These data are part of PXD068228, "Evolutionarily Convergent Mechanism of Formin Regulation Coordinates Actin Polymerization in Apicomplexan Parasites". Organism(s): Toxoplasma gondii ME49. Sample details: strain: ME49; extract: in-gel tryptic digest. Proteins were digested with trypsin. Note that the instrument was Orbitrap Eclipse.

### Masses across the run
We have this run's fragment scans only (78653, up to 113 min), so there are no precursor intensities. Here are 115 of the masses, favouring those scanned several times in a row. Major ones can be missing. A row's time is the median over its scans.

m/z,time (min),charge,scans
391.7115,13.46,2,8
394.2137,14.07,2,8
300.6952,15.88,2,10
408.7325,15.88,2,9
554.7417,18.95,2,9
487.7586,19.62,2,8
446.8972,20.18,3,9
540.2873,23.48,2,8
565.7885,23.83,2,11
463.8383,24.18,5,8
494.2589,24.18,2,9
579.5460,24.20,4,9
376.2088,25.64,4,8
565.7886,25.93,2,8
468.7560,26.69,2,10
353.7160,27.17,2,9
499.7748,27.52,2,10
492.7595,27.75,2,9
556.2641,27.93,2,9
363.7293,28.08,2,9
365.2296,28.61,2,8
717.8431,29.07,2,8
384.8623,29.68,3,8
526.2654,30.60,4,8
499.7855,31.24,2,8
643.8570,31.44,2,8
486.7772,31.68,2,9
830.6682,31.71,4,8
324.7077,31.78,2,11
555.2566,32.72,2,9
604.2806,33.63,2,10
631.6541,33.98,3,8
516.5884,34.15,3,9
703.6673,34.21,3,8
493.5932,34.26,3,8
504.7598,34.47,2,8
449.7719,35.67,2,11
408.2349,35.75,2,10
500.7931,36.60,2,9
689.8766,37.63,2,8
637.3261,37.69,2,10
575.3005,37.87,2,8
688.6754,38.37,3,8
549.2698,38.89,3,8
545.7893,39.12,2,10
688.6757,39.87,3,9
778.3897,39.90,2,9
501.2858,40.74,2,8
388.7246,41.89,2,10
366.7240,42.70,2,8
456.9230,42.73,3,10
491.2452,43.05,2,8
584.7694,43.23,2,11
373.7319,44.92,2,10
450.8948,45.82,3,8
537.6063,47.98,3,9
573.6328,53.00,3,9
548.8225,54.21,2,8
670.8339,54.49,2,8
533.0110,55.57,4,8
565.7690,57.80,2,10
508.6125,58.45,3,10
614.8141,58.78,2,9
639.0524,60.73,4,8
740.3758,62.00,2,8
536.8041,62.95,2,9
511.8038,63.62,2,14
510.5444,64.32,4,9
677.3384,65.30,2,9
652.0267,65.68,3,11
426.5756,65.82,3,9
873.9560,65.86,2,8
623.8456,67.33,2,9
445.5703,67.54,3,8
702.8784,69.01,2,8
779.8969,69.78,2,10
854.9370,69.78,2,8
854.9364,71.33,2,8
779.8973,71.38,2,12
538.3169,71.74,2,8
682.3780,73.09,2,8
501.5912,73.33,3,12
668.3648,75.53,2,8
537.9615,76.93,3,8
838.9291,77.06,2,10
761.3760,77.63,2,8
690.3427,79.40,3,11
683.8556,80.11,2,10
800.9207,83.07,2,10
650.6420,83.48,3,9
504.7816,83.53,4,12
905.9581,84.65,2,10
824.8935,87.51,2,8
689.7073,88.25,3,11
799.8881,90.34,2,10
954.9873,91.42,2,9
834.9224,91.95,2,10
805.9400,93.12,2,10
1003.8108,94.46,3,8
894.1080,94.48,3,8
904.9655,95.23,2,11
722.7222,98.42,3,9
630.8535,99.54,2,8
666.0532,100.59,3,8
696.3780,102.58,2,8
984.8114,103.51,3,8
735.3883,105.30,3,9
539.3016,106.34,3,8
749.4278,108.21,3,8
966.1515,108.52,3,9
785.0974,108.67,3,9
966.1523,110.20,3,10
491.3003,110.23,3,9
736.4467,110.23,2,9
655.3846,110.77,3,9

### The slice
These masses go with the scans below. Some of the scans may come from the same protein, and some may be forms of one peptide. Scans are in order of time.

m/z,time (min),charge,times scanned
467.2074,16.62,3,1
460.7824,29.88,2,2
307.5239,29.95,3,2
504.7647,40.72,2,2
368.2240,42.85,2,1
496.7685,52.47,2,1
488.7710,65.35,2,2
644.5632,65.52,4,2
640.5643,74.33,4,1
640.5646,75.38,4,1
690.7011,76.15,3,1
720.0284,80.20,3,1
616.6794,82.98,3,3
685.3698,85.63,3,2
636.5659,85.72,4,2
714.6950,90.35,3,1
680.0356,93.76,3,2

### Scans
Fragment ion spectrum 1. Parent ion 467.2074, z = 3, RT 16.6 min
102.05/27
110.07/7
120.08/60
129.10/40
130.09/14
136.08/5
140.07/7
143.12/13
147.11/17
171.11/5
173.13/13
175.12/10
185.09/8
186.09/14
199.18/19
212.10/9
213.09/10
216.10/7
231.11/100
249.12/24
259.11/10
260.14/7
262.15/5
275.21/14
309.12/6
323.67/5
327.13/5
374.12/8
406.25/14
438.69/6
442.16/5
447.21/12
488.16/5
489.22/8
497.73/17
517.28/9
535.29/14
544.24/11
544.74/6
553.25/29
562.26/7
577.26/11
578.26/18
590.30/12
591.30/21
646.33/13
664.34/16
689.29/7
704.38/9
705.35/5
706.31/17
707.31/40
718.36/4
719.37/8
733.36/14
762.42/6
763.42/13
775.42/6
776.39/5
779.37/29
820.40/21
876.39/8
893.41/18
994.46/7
Match: EFETNDEEMKK [high, 99%]
From: U2 small nuclear ribonucleoprotein family protein, putative (TGME49_205010, S8F8W2)
Annotated peaks: 102.05 [a1]; 120.08 [F immonium]; 129.10 [y1-18]; 130.09 [y1-17]; 147.11 [y1]; 216.10 [int(TN)]; 249.12 [a2]; 259.11 [b2-18]; 260.14 [int(MK)]; 275.21 [y2]; 323.67 [y5-18^2+]; 374.12 [int(DEE)]; 406.25 [y3]; 438.69 [y7-17^2+]; 447.21 [y7^2+]; 488.16 [int(NDEE)]; 489.22 [y8-17^2+]; 497.73 [y8^2+]; 517.28 [y4-18]; 535.29 [y4]; 553.25 [y9-18^2+]; 562.26 [y9^2+]; 646.33 [y5-18]; 664.34 [y5]; 779.37 [y6]; 876.39 [y7-17]; 893.41 [y7]; 994.46 [y8]

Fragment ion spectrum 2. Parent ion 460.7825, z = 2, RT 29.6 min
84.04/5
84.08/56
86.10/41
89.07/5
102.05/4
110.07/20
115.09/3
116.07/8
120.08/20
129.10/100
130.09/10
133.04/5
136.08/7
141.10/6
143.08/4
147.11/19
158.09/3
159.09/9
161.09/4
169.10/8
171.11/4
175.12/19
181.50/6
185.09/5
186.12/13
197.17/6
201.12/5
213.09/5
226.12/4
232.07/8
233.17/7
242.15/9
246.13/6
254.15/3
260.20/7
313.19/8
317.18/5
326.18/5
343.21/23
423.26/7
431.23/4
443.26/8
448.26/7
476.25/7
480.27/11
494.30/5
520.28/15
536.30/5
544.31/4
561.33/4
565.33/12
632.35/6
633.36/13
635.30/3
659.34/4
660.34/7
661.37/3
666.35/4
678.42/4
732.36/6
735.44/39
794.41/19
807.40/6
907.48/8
Match: GKGLAAYLK [high, 99%]
From: U2 small nuclear ribonucleoprotein family protein, putative (TGME49_205010, S8F8W2)
Annotated peaks: 84.08 [K-17 immonium]; 86.10 [L/I immonium]; 129.10 [y1-18]; 130.09 [y1-17]; 136.08 [Y immonium]; 147.11 [y1]; 169.10 [b2-17]; 186.12 [b2]; 226.12 [b3-17]; 242.15 [int(GLA)]; 260.20 [y2]; 313.19 [int(GLAA)]; 423.26 [y3]; 494.30 [y4]; 565.33 [y5]; 661.37 [b7]; 678.42 [y6]; 735.44 [y7]
Apparently also in the isolation window: KIAC[Carbamidomethyl]IGAWHPAR [z=3] - 175.12 [y1]; 343.21 [y3]; 480.27 [y4]; 666.35 [y5]; 794.41 [y7]; 907.48 [y8]

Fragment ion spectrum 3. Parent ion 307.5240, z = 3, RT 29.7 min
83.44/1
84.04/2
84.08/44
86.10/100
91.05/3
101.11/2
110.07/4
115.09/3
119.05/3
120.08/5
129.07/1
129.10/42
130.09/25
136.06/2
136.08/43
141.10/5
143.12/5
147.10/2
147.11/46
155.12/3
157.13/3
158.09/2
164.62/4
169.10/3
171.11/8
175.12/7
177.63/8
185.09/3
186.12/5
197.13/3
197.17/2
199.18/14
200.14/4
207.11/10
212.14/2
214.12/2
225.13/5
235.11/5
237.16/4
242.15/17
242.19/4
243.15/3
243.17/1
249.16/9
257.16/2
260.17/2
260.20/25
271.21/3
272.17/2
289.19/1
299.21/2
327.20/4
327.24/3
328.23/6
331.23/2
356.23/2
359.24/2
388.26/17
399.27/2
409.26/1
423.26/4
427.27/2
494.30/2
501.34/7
Same neutral mass as scan 2, at another charge and at about the same time. Shared peaks include scan 2's b2, y1, y2, y3 and y4.
Match: GKGLAAYLK [high, 99%]
From: U2 small nuclear ribonucleoprotein family protein, putative (TGME49_205010, S8F8W2)
Annotated peaks: 84.08 [K-17 immonium]; 86.10 [L/I immonium]; 101.11 [K immonium]; 129.10 [y1-18]; 130.09 [y1-17]; 136.08 [Y immonium]; 143.12 [int(GL-28)]; 147.11 [y1]; 169.10 [b2-17]; 171.11 [int(GL)]; 186.12 [b2]; 207.11 [int(AY-28)]; 225.13 [b3-18]; 235.11 [int(AY)]; 242.15 [int(GLA)]; 242.19 [y2-18]; 243.15 [b3]; 243.17 [y2-17]; 260.20 [y2]; 299.21 [int(KGL)]; 328.23 [a4]; 356.23 [b4]; 399.27 [a5]; 409.26 [b5-18]; 423.26 [y3]; 427.27 [b5]; 494.30 [y4]

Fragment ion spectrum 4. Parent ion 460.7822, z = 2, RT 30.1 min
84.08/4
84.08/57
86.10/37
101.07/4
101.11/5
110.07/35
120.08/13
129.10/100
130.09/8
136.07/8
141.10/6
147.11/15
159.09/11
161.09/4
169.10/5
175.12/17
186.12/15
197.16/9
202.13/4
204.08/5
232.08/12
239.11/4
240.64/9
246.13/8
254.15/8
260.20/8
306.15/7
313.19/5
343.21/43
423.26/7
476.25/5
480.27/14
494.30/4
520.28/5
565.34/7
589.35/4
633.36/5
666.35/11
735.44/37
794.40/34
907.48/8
Same neutral mass as scan 3, at another charge and at about the same time. The peaks in common include that scan's b2, y1, y2, y3 and y4.
Match: GKGLAAYLK [high, 99%]
From: U2 small nuclear ribonucleoprotein family protein, putative (TGME49_205010, S8F8W2)
Annotated peaks: 84.08 [K-17 immonium]; 86.10 [L/I immonium]; 101.11 [K immonium]; 129.10 [y1-18]; 130.09 [y1-17]; 136.07 [Y immonium]; 147.11 [y1]; 169.10 [b2-17]; 186.12 [b2]; 260.20 [y2]; 306.15 [int(AAY)]; 313.19 [int(GLAA)]; 423.26 [y3]; 494.30 [y4]; 565.34 [y5]; 735.44 [y7]
Apparently also in the isolation window: KIAC[Carbamidomethyl]IGAWHPAR [z=3] - 175.12 [y1]; 343.21 [y3]; 480.27 [y4]; 666.35 [y5]; 794.40 [y7]

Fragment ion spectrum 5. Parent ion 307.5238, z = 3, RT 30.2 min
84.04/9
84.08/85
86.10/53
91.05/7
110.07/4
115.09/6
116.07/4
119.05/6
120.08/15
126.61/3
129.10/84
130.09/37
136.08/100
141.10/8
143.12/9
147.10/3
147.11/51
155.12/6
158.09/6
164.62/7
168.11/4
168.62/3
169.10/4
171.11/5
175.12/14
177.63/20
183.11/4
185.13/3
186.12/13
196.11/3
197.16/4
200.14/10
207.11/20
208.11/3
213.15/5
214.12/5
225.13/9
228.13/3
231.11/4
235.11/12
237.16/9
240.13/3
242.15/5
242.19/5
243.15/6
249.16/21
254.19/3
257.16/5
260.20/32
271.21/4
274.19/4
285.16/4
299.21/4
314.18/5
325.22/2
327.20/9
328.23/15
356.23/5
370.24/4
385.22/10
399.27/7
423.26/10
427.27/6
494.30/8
The same neutral mass as scan 4, at another charge and at about the same time. The peaks in common include scan 4's b2, y1, y2, y3 and y4.
Match: GKGLAAYLK [high, 99%]
From: U2 small nuclear ribonucleoprotein family protein, putative (TGME49_205010, S8F8W2)
Annotated peaks: 84.08 [K-17 immonium]; 86.10 [L/I immonium]; 129.10 [y1-18]; 130.09 [y1-17]; 136.08 [Y immonium]; 143.12 [int(GL-28)]; 147.11 [y1]; 168.11 [b2-18]; 169.10 [b2-17]; 171.11 [int(GL)]; 185.13 [int(LA)]; 186.12 [b2]; 207.11 [int(AY-28)]; 225.13 [b3-18]; 235.11 [int(AY)]; 242.15 [int(GLA)]; 242.19 [y2-18]; 243.15 [b3]; 260.20 [y2]; 299.21 [int(KGL)]; 328.23 [a4]; 356.23 [b4]; 370.24 [int(KGLA)]; 399.27 [a5]; 423.26 [y3]; 427.27 [b5]; 494.30 [y4]

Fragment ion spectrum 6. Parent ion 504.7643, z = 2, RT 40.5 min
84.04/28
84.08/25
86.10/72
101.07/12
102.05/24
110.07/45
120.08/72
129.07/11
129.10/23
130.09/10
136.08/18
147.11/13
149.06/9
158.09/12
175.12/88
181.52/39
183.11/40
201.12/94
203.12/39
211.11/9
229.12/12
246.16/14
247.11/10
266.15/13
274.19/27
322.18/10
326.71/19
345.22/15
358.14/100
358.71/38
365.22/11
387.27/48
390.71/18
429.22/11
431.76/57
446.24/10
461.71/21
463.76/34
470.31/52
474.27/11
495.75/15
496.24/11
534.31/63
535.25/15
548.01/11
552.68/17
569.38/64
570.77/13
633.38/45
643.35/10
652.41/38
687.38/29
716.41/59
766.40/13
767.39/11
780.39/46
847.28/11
Match: EVM[Oxidation]VM[Oxidation]LVR [high, 99%]
From: U2 small nuclear ribonucleoprotein family protein, putative (TGME49_205010, S8F8W2)
Annotated peaks: 84.04 [E-18 immonium]; 86.10 [L/I immonium]; 102.05 [a1]; 158.09 [y1-17]; 175.12 [y1]; 201.12 [a2]; 211.11 [b2-18]; 229.12 [b2]; 274.19 [y2]; 358.14 [b3-18]; 358.71 [y6-64^2+]; 387.27 [y3]; 390.71 [y6^2+]; 470.31 [y4-64]; 534.31 [y4]; 569.38 [y5-64]; 633.38 [y5]; 716.41 [y6-64]

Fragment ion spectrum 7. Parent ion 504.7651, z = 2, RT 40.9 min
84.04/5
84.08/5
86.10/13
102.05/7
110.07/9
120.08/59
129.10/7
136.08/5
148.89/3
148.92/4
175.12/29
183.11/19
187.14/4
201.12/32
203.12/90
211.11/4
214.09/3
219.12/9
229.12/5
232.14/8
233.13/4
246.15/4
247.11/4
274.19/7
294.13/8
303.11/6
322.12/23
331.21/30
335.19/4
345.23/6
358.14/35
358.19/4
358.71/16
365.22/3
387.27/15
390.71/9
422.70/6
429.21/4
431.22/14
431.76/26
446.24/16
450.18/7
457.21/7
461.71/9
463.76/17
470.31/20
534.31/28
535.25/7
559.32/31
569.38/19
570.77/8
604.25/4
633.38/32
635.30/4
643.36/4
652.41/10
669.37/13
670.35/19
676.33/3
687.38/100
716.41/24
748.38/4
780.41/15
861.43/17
The same precursor as scan 6 and at about the same time. Shared peaks include that scan's b2, y1, y2, y3, y4, y5 and y6^2+.
Match: EVM[Oxidation]VM[Oxidation]LVR [high, 99%]
From: U2 small nuclear ribonucleoprotein family protein, putative (TGME49_205010, S8F8W2)
Annotated peaks: 84.04 [E-18 immonium]; 86.10 [L/I immonium]; 102.05 [a1]; 175.12 [y1]; 201.12 [a2]; 211.11 [b2-18]; 229.12 [b2]; 274.19 [y2]; 358.14 [b3-18]; 358.71 [y6-64^2+]; 387.27 [y3]; 390.71 [y6^2+]; 457.21 [b4-18]; 470.31 [y4-64]; 534.31 [y4]; 569.38 [y5-64]; 604.25 [b5-18]; 633.38 [y5]; 716.41 [y6-64]; 780.41 [y6]

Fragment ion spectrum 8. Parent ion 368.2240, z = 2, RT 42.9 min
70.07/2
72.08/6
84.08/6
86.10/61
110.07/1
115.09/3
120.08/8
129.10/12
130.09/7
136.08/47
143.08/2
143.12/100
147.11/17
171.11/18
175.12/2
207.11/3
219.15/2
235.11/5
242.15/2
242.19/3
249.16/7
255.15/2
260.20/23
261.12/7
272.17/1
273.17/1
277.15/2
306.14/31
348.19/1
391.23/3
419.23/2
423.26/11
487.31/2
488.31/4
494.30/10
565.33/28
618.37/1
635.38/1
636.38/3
Against scan 5, this peptide measures about 185.12 Da lighter. Recurring here: scan 5's y1, y2, y3 and y4. Shifted by that mass: scan 5's b4 to 171.11 (b2 here), b5 to 242.15 (b3 here).
Match: GLAAYLK [high, 99%]
From: U2 small nuclear ribonucleoprotein family protein, putative (TGME49_205010, S8F8W2)
Annotated peaks: 84.08 [K-17 immonium]; 86.10 [L/I immonium]; 115.09 [int(AA-28)]; 129.10 [y1-18]; 130.09 [y1-17]; 136.08 [Y immonium]; 143.08 [int(AA)]; 143.12 [a2]; 147.11 [y1]; 171.11 [b2]; 207.11 [int(AY-28)]; 235.11 [int(AY)]; 242.15 [b3]; 242.19 [y2-18]; 249.16 [int(YL-28)]; 260.20 [y2]; 277.15 [int(YL)]; 306.14 [int(AAY)]; 348.19 [int(AYL)]; 419.23 [int(LAAY)]; 423.26 [y3]; 494.30 [y4]; 565.33 [y5]

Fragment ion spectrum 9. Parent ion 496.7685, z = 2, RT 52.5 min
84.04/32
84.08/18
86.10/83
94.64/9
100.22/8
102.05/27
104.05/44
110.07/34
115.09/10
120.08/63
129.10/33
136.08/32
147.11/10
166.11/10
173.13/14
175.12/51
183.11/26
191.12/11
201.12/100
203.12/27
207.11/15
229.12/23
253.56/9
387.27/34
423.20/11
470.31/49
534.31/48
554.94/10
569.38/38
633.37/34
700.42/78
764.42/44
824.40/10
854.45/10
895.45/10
Relative to scan 6, the neutral mass is about 15.99 Da lighter. Shared peaks include scan 6's b2, y1, y3, y4 and y5.
Match: EVMVM[Oxidation]LVR [high, 99%]
From: U2 small nuclear ribonucleoprotein family protein, putative (TGME49_205010, S8F8W2)
Annotated peaks: 84.04 [E-18 immonium]; 86.10 [L/I immonium]; 102.05 [a1]; 104.05 [M immonium]; 175.12 [y1]; 201.12 [a2]; 229.12 [b2]; 387.27 [y3]; 470.31 [y4-64]; 534.31 [y4]; 569.38 [y5-64]; 633.37 [y5]; 700.42 [y6-64]; 764.42 [y6]

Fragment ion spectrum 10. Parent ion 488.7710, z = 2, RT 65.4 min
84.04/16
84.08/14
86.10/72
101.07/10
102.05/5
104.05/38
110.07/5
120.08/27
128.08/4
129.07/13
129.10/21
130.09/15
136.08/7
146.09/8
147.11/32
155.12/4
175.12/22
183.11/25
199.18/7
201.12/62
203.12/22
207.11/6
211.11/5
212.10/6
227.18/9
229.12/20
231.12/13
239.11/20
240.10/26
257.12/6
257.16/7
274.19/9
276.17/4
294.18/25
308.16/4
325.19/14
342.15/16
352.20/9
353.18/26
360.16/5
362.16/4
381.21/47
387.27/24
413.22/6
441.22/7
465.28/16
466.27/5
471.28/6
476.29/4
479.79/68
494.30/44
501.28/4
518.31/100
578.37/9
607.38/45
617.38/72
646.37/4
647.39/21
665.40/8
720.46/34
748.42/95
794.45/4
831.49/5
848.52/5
Relative to scan 9, the neutral mass is about 16.00 Da lighter. Shared peaks include scan 9's b2, y1 and y3. Shifted by that mass: scan 9's y4 to 518.31, y5 to 617.38, y6 to 748.42.
Match: EVMVMLVR [high, 99%]
From: U2 small nuclear ribonucleoprotein family protein, putative (TGME49_205010, S8F8W2)
Annotated peaks: 84.04 [E-18 immonium]; 86.10 [L/I immonium]; 102.05 [a1]; 104.05 [M immonium]; 175.12 [y1]; 201.12 [a2]; 203.12 [int(VM-28)]; 211.11 [b2-18]; 229.12 [b2]; 231.12 [int(VM)]; 257.16 [y2-17]; 274.19 [y2]; 342.15 [b3-18]; 360.16 [b3]; 362.16 [int(MVM)]; 387.27 [y3]; 441.22 [b4-18]; 501.28 [y4-17]; 518.31 [y4]; 617.38 [y5]; 748.42 [y6]

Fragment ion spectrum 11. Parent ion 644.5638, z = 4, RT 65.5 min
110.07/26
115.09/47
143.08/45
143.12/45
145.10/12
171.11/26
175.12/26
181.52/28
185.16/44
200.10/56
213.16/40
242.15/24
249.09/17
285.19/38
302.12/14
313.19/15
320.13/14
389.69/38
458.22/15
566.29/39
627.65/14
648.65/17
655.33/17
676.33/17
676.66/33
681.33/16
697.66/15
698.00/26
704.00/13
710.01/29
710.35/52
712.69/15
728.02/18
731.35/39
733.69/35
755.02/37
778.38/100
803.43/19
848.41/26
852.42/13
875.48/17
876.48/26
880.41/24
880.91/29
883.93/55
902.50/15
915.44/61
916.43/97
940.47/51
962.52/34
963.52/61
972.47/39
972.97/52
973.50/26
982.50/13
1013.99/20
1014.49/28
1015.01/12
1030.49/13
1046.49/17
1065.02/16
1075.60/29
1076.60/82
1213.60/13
Match: AAGLATM[Oxidation]IATM[Oxidation]RPDIDHPDEYVR [high, 99%]
From: U2 small nuclear ribonucleoprotein family protein, putative (TGME49_205010, S8F8W2)
Annotated peaks: 110.07 [H immonium]; 115.09 [a2]; 143.08 [b2]; 175.12 [y1]; 200.10 [b3]; 242.15 [int(AGL)]; 285.19 [a4]; 302.12 [int(ATM[Oxidation]-18)]; 313.19 [b4]; 320.13 [int(ATM[Oxidation])]; 389.69 [y6^2+]; 458.22 [y7^2+]; 566.29 [y4]; 648.65 [y16^3+]; 681.33 [y5]; 697.66 [y17^3+]; 698.00 [y17^3+ iso1]; 731.35 [y18^3+]; 755.02 [y19^3+]; 778.38 [y6]; 848.41 [y14-64^2+]; 880.41 [y14^2+]; 880.91 [y14^2+ iso1]; 915.44 [y7]; 940.47 [y16-64^2+]; 972.47 [y16^2+]; 972.97 [y16^2+ iso1]; 1046.49 [b11-18]

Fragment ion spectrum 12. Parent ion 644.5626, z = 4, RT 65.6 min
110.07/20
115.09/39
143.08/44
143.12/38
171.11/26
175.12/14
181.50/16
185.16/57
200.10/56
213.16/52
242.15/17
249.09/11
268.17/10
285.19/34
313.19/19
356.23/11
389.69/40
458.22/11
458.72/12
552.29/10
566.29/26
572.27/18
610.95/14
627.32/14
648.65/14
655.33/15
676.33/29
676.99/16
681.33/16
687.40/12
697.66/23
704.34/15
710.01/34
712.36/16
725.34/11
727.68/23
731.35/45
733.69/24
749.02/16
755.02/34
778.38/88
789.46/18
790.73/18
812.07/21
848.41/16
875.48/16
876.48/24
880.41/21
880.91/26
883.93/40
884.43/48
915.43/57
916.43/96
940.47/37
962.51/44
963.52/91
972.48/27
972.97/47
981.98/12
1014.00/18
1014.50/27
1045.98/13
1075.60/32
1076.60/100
The same precursor as scan 11 and at about the same time. Recurring here: that scan's y7, y7^2+, y14^2+, y16^2+, y16^3+, y17^3+, y18^3+ and y19^3+.
Match: AAGLATM[Oxidation]IATM[Oxidation]RPDIDHPDEYVR [high, 99%]
From: U2 small nuclear ribonucleoprotein family protein, putative (TGME49_205010, S8F8W2)
Annotated peaks: 110.07 [H immonium]; 115.09 [a2]; 143.08 [b2]; 175.12 [y1]; 200.10 [b3]; 242.15 [int(AGL)]; 285.19 [a4]; 313.19 [b4]; 389.69 [y6^2+]; 458.22 [y7^2+]; 566.29 [y4]; 572.27 [y9^2+]; 610.95 [y15^3+]; 648.65 [y16^3+]; 681.33 [y5]; 697.66 [y17^3+]; 731.35 [y18^3+]; 755.02 [y19^3+]; 778.38 [y6]; 848.41 [y14-64^2+]; 880.41 [y14^2+]; 880.91 [y14^2+ iso1]; 915.43 [y7]; 940.47 [y16-64^2+]; 972.48 [y16^2+]; 972.97 [y16^2+ iso1]; 1045.98 [y17^2+]
Apparently also in the isolation window: VIISSTGALALDK [z=2] - 213.16 [b2]; 687.40 [y7]; 875.48 [y9]; 962.51 [y10]; 1075.60 [y11]

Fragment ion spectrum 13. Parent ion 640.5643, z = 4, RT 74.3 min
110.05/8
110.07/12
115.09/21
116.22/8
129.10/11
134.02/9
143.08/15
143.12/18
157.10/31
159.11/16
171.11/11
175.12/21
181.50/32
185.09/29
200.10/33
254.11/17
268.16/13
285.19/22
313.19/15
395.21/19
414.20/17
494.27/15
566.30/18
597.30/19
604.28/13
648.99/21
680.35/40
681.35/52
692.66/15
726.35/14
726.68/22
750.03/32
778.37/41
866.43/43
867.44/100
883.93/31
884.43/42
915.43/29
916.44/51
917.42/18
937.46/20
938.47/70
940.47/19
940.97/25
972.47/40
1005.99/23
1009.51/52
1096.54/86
Compared with scan 12, this peptide measures about 15.99 Da lighter. The peaks in common include scan 12's b2, b3, b4, y1, y4, y6, y7 and y16^2+.
Match: AAGLATMIATM[Oxidation]RPDIDHPDEYVR [fairly high, 85%]
From: U2 small nuclear ribonucleoprotein family protein, putative (TGME49_205010, S8F8W2)
Annotated peaks: 110.07 [H immonium]; 115.09 [a2]; 143.08 [b2]; 175.12 [y1]; 200.10 [b3]; 285.19 [a4]; 313.19 [b4]; 566.30 [y4]; 778.37 [y6]; 915.43 [y7]; 940.47 [y16-64^2+]; 940.97 [y16-64^2+ iso1]; 972.47 [y16^2+]

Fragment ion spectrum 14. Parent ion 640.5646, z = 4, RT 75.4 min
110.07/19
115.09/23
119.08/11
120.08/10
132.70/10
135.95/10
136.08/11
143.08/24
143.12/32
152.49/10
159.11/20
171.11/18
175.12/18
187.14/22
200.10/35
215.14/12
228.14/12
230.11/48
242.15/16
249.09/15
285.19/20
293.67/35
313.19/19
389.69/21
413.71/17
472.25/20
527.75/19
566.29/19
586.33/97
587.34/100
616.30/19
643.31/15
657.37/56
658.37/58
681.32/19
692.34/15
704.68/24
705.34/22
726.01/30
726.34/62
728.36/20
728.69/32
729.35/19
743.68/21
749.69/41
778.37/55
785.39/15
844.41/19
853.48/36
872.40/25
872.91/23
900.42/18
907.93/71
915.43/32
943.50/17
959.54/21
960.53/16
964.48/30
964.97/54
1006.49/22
The same precursor as scan 13. A modification may sit on another residue here, which would move the fragments between the two sites. Recurring here: that scan's b2, b3, b4, y1, y4, y6 and y7.
Match: AAGLATM[Oxidation]IATMRPDIDHPDEYVR [high, 99%]
From: U2 small nuclear ribonucleoprotein family protein, putative (TGME49_205010, S8F8W2)
Annotated peaks: 110.07 [H immonium]; 115.09 [a2]; 136.08 [Y immonium]; 143.08 [b2]; 175.12 [y1]; 200.10 [b3]; 242.15 [int(AGL)]; 285.19 [a4]; 313.19 [b4]; 389.69 [y6^2+]; 566.29 [y4]; 643.31 [y16^3+]; 681.32 [y5]; 692.34 [y17^3+]; 726.01 [y18^3+]; 726.34 [y18^3+ iso1]; 749.69 [y19^3+]; 778.37 [y6]; 853.48 [b10-64]; 872.40 [y14^2+]; 907.93 [y15^2+]; 915.43 [y7]; 964.48 [y16^2+]; 964.97 [y16^2+ iso1]

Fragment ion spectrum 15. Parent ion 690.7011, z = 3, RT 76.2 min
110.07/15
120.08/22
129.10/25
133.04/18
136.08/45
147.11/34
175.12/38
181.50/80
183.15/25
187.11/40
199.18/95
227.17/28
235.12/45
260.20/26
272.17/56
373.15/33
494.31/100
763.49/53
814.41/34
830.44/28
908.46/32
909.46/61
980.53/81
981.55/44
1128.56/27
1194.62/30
Match: IIQQM[Oxidation]SILM[Oxidation]GC[Carbamidomethyl]GVLPHLK [fairly high, 90%]
From: U2 small nuclear ribonucleoprotein family protein, putative (TGME49_205010, S8F8W2)
Annotated peaks: 110.07 [H immonium]; 129.10 [y1-18]; 133.04 [C(cam) immonium]; 147.11 [y1]; 199.18 [a2]; 227.17 [b2]; 235.12 [int(PH)]; 260.20 [y2]; 494.31 [y4]; 763.49 [y7]; 830.44 [b7]; 980.53 [y9]

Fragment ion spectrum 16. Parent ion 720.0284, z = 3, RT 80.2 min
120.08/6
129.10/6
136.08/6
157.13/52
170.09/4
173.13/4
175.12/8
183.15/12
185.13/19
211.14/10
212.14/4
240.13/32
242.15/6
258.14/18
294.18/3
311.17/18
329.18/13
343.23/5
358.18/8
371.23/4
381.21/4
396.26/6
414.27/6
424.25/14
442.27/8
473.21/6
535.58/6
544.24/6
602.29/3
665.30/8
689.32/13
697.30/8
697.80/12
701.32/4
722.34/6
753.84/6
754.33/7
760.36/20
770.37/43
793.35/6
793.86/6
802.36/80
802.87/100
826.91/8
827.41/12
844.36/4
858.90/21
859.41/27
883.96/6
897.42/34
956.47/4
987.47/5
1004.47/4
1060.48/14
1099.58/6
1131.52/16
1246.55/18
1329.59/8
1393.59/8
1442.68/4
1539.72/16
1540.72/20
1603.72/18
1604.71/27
Match: AIGSIIPLM[Oxidation]DAYHASYYTR [high, 99%]
From: U2 small nuclear ribonucleoprotein family protein, putative (TGME49_205010, S8F8W2)
Annotated peaks: 136.08 [Y immonium]; 157.13 [a2]; 175.12 [y1]; 183.15 [int(IP-28)]; 185.13 [b2]; 211.14 [int(IP)]; 240.13 [int(IGS-18)]; 242.15 [b3]; 258.14 [int(IGS)]; 311.17 [b4-18]; 329.18 [b4]; 358.18 [int(PLM[Oxidation])]; 414.27 [a5]; 424.25 [b5-18]; 442.27 [b5]; 473.21 [int(PLM[Oxidation]D)]; 544.24 [int(PLM[Oxidation]DA)]; 602.29 [y4]; 665.30 [y11-64^2+]; 689.32 [y5]; 697.30 [y11^2+]; 697.80 [y11^2+ iso1]; 753.84 [y12^2+]; 760.36 [y6]; 770.37 [y13-64^2+]; 793.35 [y13-18^2+]; 802.36 [y13^2+]; 802.87 [y13^2+ iso1]; 826.91 [y14-64^2+]; 827.41 [y14-64^2+ iso1]; 858.90 [y14^2+]; 859.41 [y14^2+ iso1]; 897.42 [y7]; 987.47 [y17^2+]; 1060.48 [y8]; 1131.52 [y9]; 1246.55 [y10]; 1393.59 [y11]; 1442.68 [y12-64]; 1539.72 [y13-64]; 1540.72 [y13-64 iso1]; 1603.72 [y13]; 1604.71 [y13 iso1]

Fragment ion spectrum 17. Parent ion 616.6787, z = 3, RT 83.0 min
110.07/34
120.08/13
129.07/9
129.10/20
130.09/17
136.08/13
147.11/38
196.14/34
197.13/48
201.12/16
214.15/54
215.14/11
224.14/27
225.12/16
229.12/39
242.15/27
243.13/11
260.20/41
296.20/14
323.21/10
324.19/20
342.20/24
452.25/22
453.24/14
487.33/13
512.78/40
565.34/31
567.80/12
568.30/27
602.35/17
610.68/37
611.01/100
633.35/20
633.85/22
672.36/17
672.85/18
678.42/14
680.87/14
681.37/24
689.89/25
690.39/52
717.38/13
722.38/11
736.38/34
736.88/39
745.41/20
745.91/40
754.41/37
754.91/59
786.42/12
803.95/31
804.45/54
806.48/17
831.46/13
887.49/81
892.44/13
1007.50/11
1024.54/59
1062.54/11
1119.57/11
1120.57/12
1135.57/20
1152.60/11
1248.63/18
Match: QLVEIIQHGLDDQVLK [high, 99%]
From: U2 small nuclear ribonucleoprotein family protein, putative (TGME49_205010, S8F8W2)
Annotated peaks: 110.07 [H immonium]; 129.10 [y1-18]; 130.09 [y1-17]; 147.11 [y1]; 201.12 [int(VE-28)]; 214.15 [a2]; 215.14 [int(EI-28)]; 224.14 [b2-18]; 225.12 [b2-17]; 229.12 [int(VE)]; 242.15 [b2]; 243.13 [int(EI)]; 260.20 [y2]; 323.21 [b3-18]; 324.19 [b3-17]; 342.20 [int(LVE)]; 452.25 [b4-18]; 453.24 [b4-17]; 487.33 [y4]; 512.78 [y9^2+]; 565.34 [b5-18]; 567.80 [y10-18^2+]; 568.30 [y10-17^2+]; 602.35 [y5]; 610.68 [parent-18^3+]; 611.01 [parent-17^3+]; 633.35 [y11^2+]; 633.85 [y11^2+ iso1]; 672.36 [b12-18^2+]; 672.85 [b12-18^2+ iso1]; 678.42 [b6-18]; 689.89 [y12^2+]; 717.38 [y6]; 736.38 [b13-18^2+]; 736.88 [b13-18^2+ iso1]; 745.41 [y13-18^2+]; 754.41 [y13^2+]; 754.91 [y13^2+ iso1]; 803.95 [y14^2+]; 804.45 [y14^2+ iso1]; 806.48 [b7-18]; 887.49 [y8]; 1024.54 [y9]; 1135.57 [y10-17]; 1152.60 [y10]

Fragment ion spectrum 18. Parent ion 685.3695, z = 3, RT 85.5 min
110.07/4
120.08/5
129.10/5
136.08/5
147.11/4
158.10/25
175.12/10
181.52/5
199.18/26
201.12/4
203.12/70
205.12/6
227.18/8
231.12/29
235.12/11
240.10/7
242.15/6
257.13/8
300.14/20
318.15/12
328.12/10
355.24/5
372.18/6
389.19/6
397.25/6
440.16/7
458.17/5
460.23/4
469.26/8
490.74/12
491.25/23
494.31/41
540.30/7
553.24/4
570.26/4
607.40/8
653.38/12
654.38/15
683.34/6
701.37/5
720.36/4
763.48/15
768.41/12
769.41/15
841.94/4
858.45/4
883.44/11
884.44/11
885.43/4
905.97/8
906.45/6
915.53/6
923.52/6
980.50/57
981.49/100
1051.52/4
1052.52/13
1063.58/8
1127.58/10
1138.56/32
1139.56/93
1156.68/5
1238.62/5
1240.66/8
Relative to scan 15, this peptide measures about 15.99 Da lighter. Shared peaks include scan 15's b2, y1, y4 and y7.
Match: IIQQMSILM[Oxidation]GC[Carbamidomethyl]GVLPHLK [high, 99%]
From: U2 small nuclear ribonucleoprotein family protein, putative (TGME49_205010, S8F8W2)
Annotated peaks: 110.07 [H immonium]; 129.10 [y1-18]; 147.11 [y1]; 199.18 [a2]; 227.18 [b2]; 355.24 [b3]; 397.25 [y3]; 494.31 [y4]; 607.40 [y5]; 701.37 [b6]; 763.48 [y7]; 841.94 [y15-17^2+]; 905.97 [y16-17^2+]; 923.52 [y8]; 1063.58 [y10-64]; 1127.58 [y10]; 1240.66 [y11]

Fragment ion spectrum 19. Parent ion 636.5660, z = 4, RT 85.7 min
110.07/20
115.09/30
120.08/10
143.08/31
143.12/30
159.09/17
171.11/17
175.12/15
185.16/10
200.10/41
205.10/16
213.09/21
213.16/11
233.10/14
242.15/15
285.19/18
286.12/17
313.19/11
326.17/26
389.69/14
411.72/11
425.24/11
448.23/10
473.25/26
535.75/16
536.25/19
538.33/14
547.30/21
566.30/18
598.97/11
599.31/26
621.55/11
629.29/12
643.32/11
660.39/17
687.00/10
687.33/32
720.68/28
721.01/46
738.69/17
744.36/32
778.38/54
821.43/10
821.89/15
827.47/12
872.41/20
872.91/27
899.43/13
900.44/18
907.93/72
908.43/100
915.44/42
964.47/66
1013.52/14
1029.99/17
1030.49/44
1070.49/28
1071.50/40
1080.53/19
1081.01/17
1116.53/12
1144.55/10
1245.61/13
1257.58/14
Relative to scan 13, this peptide measures about 15.99 Da lighter. The peaks in common include scan 13's b2, b3, b4, y1, y4, y6 and y7. Shifted by that mass, divided by the ion's charge: that scan's y16^2+ to 964.47.
Match: AAGLATMIATMRPDIDHPDEYVR [high, 99%]
From: U2 small nuclear ribonucleoprotein family protein, putative (TGME49_205010, S8F8W2)
Annotated peaks: 110.07 [H immonium]; 115.09 [a2]; 143.08 [b2]; 143.12 [int(GL-28)]; 171.11 [int(GL)]; 175.12 [y1]; 200.10 [b3]; 205.10 [int(TM-28)]; 213.09 [int(PD)]; 233.10 [int(TM)]; 242.15 [int(AGL)]; 285.19 [a4]; 313.19 [b4]; 326.17 [int(PDI)]; 389.69 [y6^2+]; 566.30 [y4]; 643.32 [y16^3+]; 687.00 [y17^3+]; 720.68 [y18^3+]; 721.01 [y18^3+ iso1]; 744.36 [y19^3+]; 778.38 [y6]; 821.89 [y13^2+]; 872.41 [y14^2+]; 872.91 [y14^2+ iso1]; 899.43 [y15-17^2+]; 907.93 [y15^2+]; 908.43 [y15^2+ iso1]; 915.44 [y7]; 964.47 [y16^2+]; 1029.99 [y17^2+]; 1080.53 [y18^2+]

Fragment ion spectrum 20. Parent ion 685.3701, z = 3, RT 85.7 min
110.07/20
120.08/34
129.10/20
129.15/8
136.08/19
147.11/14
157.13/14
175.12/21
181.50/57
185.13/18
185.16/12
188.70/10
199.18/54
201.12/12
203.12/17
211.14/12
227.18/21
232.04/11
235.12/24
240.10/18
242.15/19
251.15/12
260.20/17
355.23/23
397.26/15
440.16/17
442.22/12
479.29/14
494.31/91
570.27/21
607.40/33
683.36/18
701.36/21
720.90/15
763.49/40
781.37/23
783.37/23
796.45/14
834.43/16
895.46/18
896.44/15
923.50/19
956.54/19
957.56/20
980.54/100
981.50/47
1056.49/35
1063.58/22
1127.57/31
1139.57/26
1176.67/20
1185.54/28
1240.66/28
Same precursor as scan 18 and at about the same time. Shared peaks include scan 18's b6, y1, y3, y4, y5, y7, y10 and y11.
Match: IIQQMSILM[Oxidation]GC[Carbamidomethyl]GVLPHLK [high, 99%]
From: U2 small nuclear ribonucleoprotein family protein, putative (TGME49_205010, S8F8W2)
Annotated peaks: 110.07 [H immonium]; 129.10 [y1-18]; 147.11 [y1]; 199.18 [a2]; 201.12 [int(SI)]; 211.14 [int(LP)]; 227.18 [b2]; 235.12 [int(PH)]; 242.15 [int(IQ)]; 251.15 [int(HL)]; 260.20 [y2]; 355.23 [b3]; 397.26 [y3]; 494.31 [y4]; 607.40 [y5]; 683.36 [b6-18]; 701.36 [b6]; 720.90 [y13^2+]; 763.49 [y7]; 796.45 [b7-18]; 980.54 [y9]; 1063.58 [y10-64]; 1127.57 [y10]; 1240.66 [y11]

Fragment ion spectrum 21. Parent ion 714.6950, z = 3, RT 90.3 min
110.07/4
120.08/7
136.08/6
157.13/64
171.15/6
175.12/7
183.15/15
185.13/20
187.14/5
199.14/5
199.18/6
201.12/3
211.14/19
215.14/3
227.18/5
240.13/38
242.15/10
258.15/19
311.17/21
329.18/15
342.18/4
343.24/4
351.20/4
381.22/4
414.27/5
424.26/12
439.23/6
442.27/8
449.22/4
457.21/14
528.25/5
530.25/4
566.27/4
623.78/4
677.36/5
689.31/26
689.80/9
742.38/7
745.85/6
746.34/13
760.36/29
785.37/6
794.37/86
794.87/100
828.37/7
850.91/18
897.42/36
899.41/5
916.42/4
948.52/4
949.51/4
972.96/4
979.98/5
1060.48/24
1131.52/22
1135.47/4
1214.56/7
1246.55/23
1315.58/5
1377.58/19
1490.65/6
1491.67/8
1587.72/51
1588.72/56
Compared with scan 16, the neutral mass is about 16.00 Da lighter. Shared peaks include that scan's b4, b5, y1, y6, y7, y8, y9 and y10. Moved by the same mass, divided by the ion's charge: that scan's y11 to 1377.58, y12^2+ to 745.85, y13 to 1587.72, y13^2+ to 794.37, y14^2+ to 850.91.
Match: AIGSIIPLMDAYHASYYTR [high, 99%]
From: U2 small nuclear ribonucleoprotein family protein, putative (TGME49_205010, S8F8W2)
Annotated peaks: 110.07 [H immonium]; 136.08 [Y immonium]; 157.13 [a2]; 175.12 [y1]; 183.15 [int(IP-28)]; 185.13 [b2]; 199.18 [int(II-28)]; 201.12 [int(SI)]; 211.14 [int(IP)]; 227.18 [int(II)]; 240.13 [int(IGS-18)]; 242.15 [b3]; 258.15 [int(IGS)]; 311.17 [b4-18]; 329.18 [b4]; 342.18 [int(PLM)]; 414.27 [a5]; 424.26 [b5-18]; 439.23 [y3]; 442.27 [b5]; 449.22 [y7^2+]; 457.21 [int(PLMD)]; 528.25 [int(PLMDA)]; 566.27 [y9^2+]; 623.78 [y10^2+]; 745.85 [y12^2+]; 760.36 [y6]; 785.37 [y13-18^2+]; 794.37 [y13^2+]; 794.87 [y13^2+ iso1]; 850.91 [y14^2+]; 897.42 [y7]; 1060.48 [y8]; 1131.52 [y9]; 1246.55 [y10]; 1377.58 [y11]; 1490.65 [y12]; 1491.67 [y12 iso1]; 1587.72 [y13]; 1588.72 [y13 iso1]

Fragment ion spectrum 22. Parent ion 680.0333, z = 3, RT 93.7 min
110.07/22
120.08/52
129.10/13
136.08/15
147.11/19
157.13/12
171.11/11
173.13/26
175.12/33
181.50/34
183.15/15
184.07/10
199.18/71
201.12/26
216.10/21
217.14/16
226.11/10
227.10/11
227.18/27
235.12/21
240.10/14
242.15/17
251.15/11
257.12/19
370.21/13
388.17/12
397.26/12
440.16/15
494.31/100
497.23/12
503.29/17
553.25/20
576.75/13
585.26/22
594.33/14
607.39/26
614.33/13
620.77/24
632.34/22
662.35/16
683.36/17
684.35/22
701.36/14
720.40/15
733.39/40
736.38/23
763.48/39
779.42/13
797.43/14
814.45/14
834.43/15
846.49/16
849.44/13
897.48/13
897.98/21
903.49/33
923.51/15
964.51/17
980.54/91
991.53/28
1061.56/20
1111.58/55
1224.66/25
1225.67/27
Relative to scan 18, this peptide measures about 16.01 Da lighter. The peaks in common include scan 18's b2, b6, y1, y3, y4, y5, y7 and y8. Moved by the same mass: scan 18's y10 to 1111.58, y11 to 1224.66.
Match: IIQQMSILMGC[Carbamidomethyl]GVLPHLK [fairly high, 90%]
From: U2 small nuclear ribonucleoprotein family protein, putative (TGME49_205010, S8F8W2)
Annotated peaks: 110.07 [H immonium]; 129.10 [y1-18]; 147.11 [y1]; 173.13 [int(SI-28)]; 199.18 [a2]; 201.12 [int(SI)]; 227.18 [b2]; 235.12 [int(PH)]; 242.15 [int(IQ)]; 251.15 [int(HL)]; 257.12 [int(QQ)]; 370.21 [int(IQQ)]; 388.17 [int(QQM)]; 397.26 [y3]; 494.31 [y4]; 607.39 [y5]; 614.33 [b5]; 683.36 [b6-18]; 701.36 [b6]; 763.48 [y7]; 797.43 [b7-17]; 814.45 [b7]; 923.51 [y8]; 980.54 [y9]; 1111.58 [y10]; 1224.66 [y11]; 1225.67 [y11 iso1]

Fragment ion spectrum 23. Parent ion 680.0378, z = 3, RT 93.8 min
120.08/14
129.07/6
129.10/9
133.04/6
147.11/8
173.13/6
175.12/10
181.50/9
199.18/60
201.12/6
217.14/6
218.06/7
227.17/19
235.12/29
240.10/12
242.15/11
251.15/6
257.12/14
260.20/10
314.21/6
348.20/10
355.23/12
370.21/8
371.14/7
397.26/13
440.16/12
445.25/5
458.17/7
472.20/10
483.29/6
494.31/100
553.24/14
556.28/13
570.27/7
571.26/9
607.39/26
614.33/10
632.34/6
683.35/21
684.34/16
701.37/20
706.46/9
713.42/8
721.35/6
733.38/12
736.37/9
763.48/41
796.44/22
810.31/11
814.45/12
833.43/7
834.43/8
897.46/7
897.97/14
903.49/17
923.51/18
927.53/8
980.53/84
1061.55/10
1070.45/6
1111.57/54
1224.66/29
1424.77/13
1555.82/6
Same precursor as scan 22 and at about the same time. The peaks in common include that scan's y3, y4, y5, y7, y8, y9, y10 and y11.
Match: IIQQMSILMGC[Carbamidomethyl]GVLPHLK [high, 99%]
From: U2 small nuclear ribonucleoprotein family protein, putative (TGME49_205010, S8F8W2)
Annotated peaks: 129.10 [y1-18]; 133.04 [C(cam) immonium]; 147.11 [y1]; 173.13 [int(SI-28)]; 199.18 [a2]; 201.12 [int(SI)]; 218.06 [int(GC[Carbamidomethyl])]; 227.17 [b2]; 235.12 [int(PH)]; 242.15 [int(IQ)]; 251.15 [int(HL)]; 257.12 [int(QQ)]; 260.20 [y2]; 314.21 [int(SIL)]; 348.20 [int(LPH)]; 355.23 [b3]; 370.21 [int(IQQ)]; 397.26 [y3]; 445.25 [int(MSIL)]; 483.29 [b4]; 494.31 [y4]; 607.39 [y5]; 614.33 [b5]; 683.35 [b6-18]; 701.37 [b6]; 706.46 [y6]; 763.48 [y7]; 796.44 [b7-18]; 814.45 [b7]; 833.43 [y15-18^2+]; 897.46 [y16-18^2+]; 897.97 [y16-18^2+ iso1]; 923.51 [y8]; 927.53 [b8]; 980.53 [y9]; 1111.57 [y10]; 1224.66 [y11]; 1424.77 [y13]; 1555.82 [y14]

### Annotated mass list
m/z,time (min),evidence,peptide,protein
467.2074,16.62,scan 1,EFETNDEEMKK,"U2 small nuclear ribonucleoprotein family protein, putative (S8F8W2)"
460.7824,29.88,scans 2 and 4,GKGLAAYLK,"U2 small nuclear ribonucleoprotein family protein, putative (S8F8W2)"
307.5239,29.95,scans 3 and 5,GKGLAAYLK,"U2 small nuclear ribonucleoprotein family protein, putative (S8F8W2)"
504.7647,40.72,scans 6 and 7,EVM[Oxidation]VM[Oxidation]LVR,"U2 small nuclear ribonucleoprotein family protein, putative (S8F8W2)"
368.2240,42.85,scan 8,GLAAYLK,"U2 small nuclear ribonucleoprotein family protein, putative (S8F8W2)"
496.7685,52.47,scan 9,EVMVM[Oxidation]LVR,"U2 small nuclear ribonucleoprotein family protein, putative (S8F8W2)"
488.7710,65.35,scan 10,EVMVMLVR,"U2 small nuclear ribonucleoprotein family protein, putative (S8F8W2)"
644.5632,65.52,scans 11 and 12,AAGLATM[Oxidation]IATM[Oxidation]RPDIDHPDEYVR,"U2 small nuclear ribonucleoprotein family protein, putative (S8F8W2)"
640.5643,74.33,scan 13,AAGLATMIATM[Oxidation]RPDIDHPDEYVR,"U2 small nuclear ribonucleoprotein family protein, putative (S8F8W2)"
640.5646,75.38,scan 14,AAGLATM[Oxidation]IATMRPDIDHPDEYVR,"U2 small nuclear ribonucleoprotein family protein, putative (S8F8W2)"
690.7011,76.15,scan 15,IIQQM[Oxidation]SILM[Oxidation]GC[Carbamidomethyl]GVLPHLK,"U2 small nuclear ribonucleoprotein family protein, putative (S8F8W2)"
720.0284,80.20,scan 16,AIGSIIPLM[Oxidation]DAYHASYYTR,"U2 small nuclear ribonucleoprotein family protein, putative (S8F8W2)"
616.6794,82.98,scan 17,QLVEIIQHGLDDQVLK,"U2 small nuclear ribonucleoprotein family protein, putative (S8F8W2)"
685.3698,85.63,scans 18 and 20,IIQQMSILM[Oxidation]GC[Carbamidomethyl]GVLPHLK,"U2 small nuclear ribonucleoprotein family protein, putative (S8F8W2)"
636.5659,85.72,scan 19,AAGLATMIATMRPDIDHPDEYVR,"U2 small nuclear ribonucleoprotein family protein, putative (S8F8W2)"
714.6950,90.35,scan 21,AIGSIIPLMDAYHASYYTR,"U2 small nuclear ribonucleoprotein family protein, putative (S8F8W2)"
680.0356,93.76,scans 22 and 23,IIQQMSILMGC[Carbamidomethyl]GVLPHLK,"U2 small nuclear ribonucleoprotein family protein, putative (S8F8W2)"

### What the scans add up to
- Scans 1, 2, 3, 4, 5, 6, 7, 8, 9, 10, 11, 12, 13, 14, 15, 16, 17, 18, 19, 20, 21, 22 and 23: 8 peptides of U2 small nuclear ribonucleoprotein family protein, putative (TGME49_205010, S8F8W2). These scans cover residues 684-706, 748-781 and 821-867 of its 1386 residues.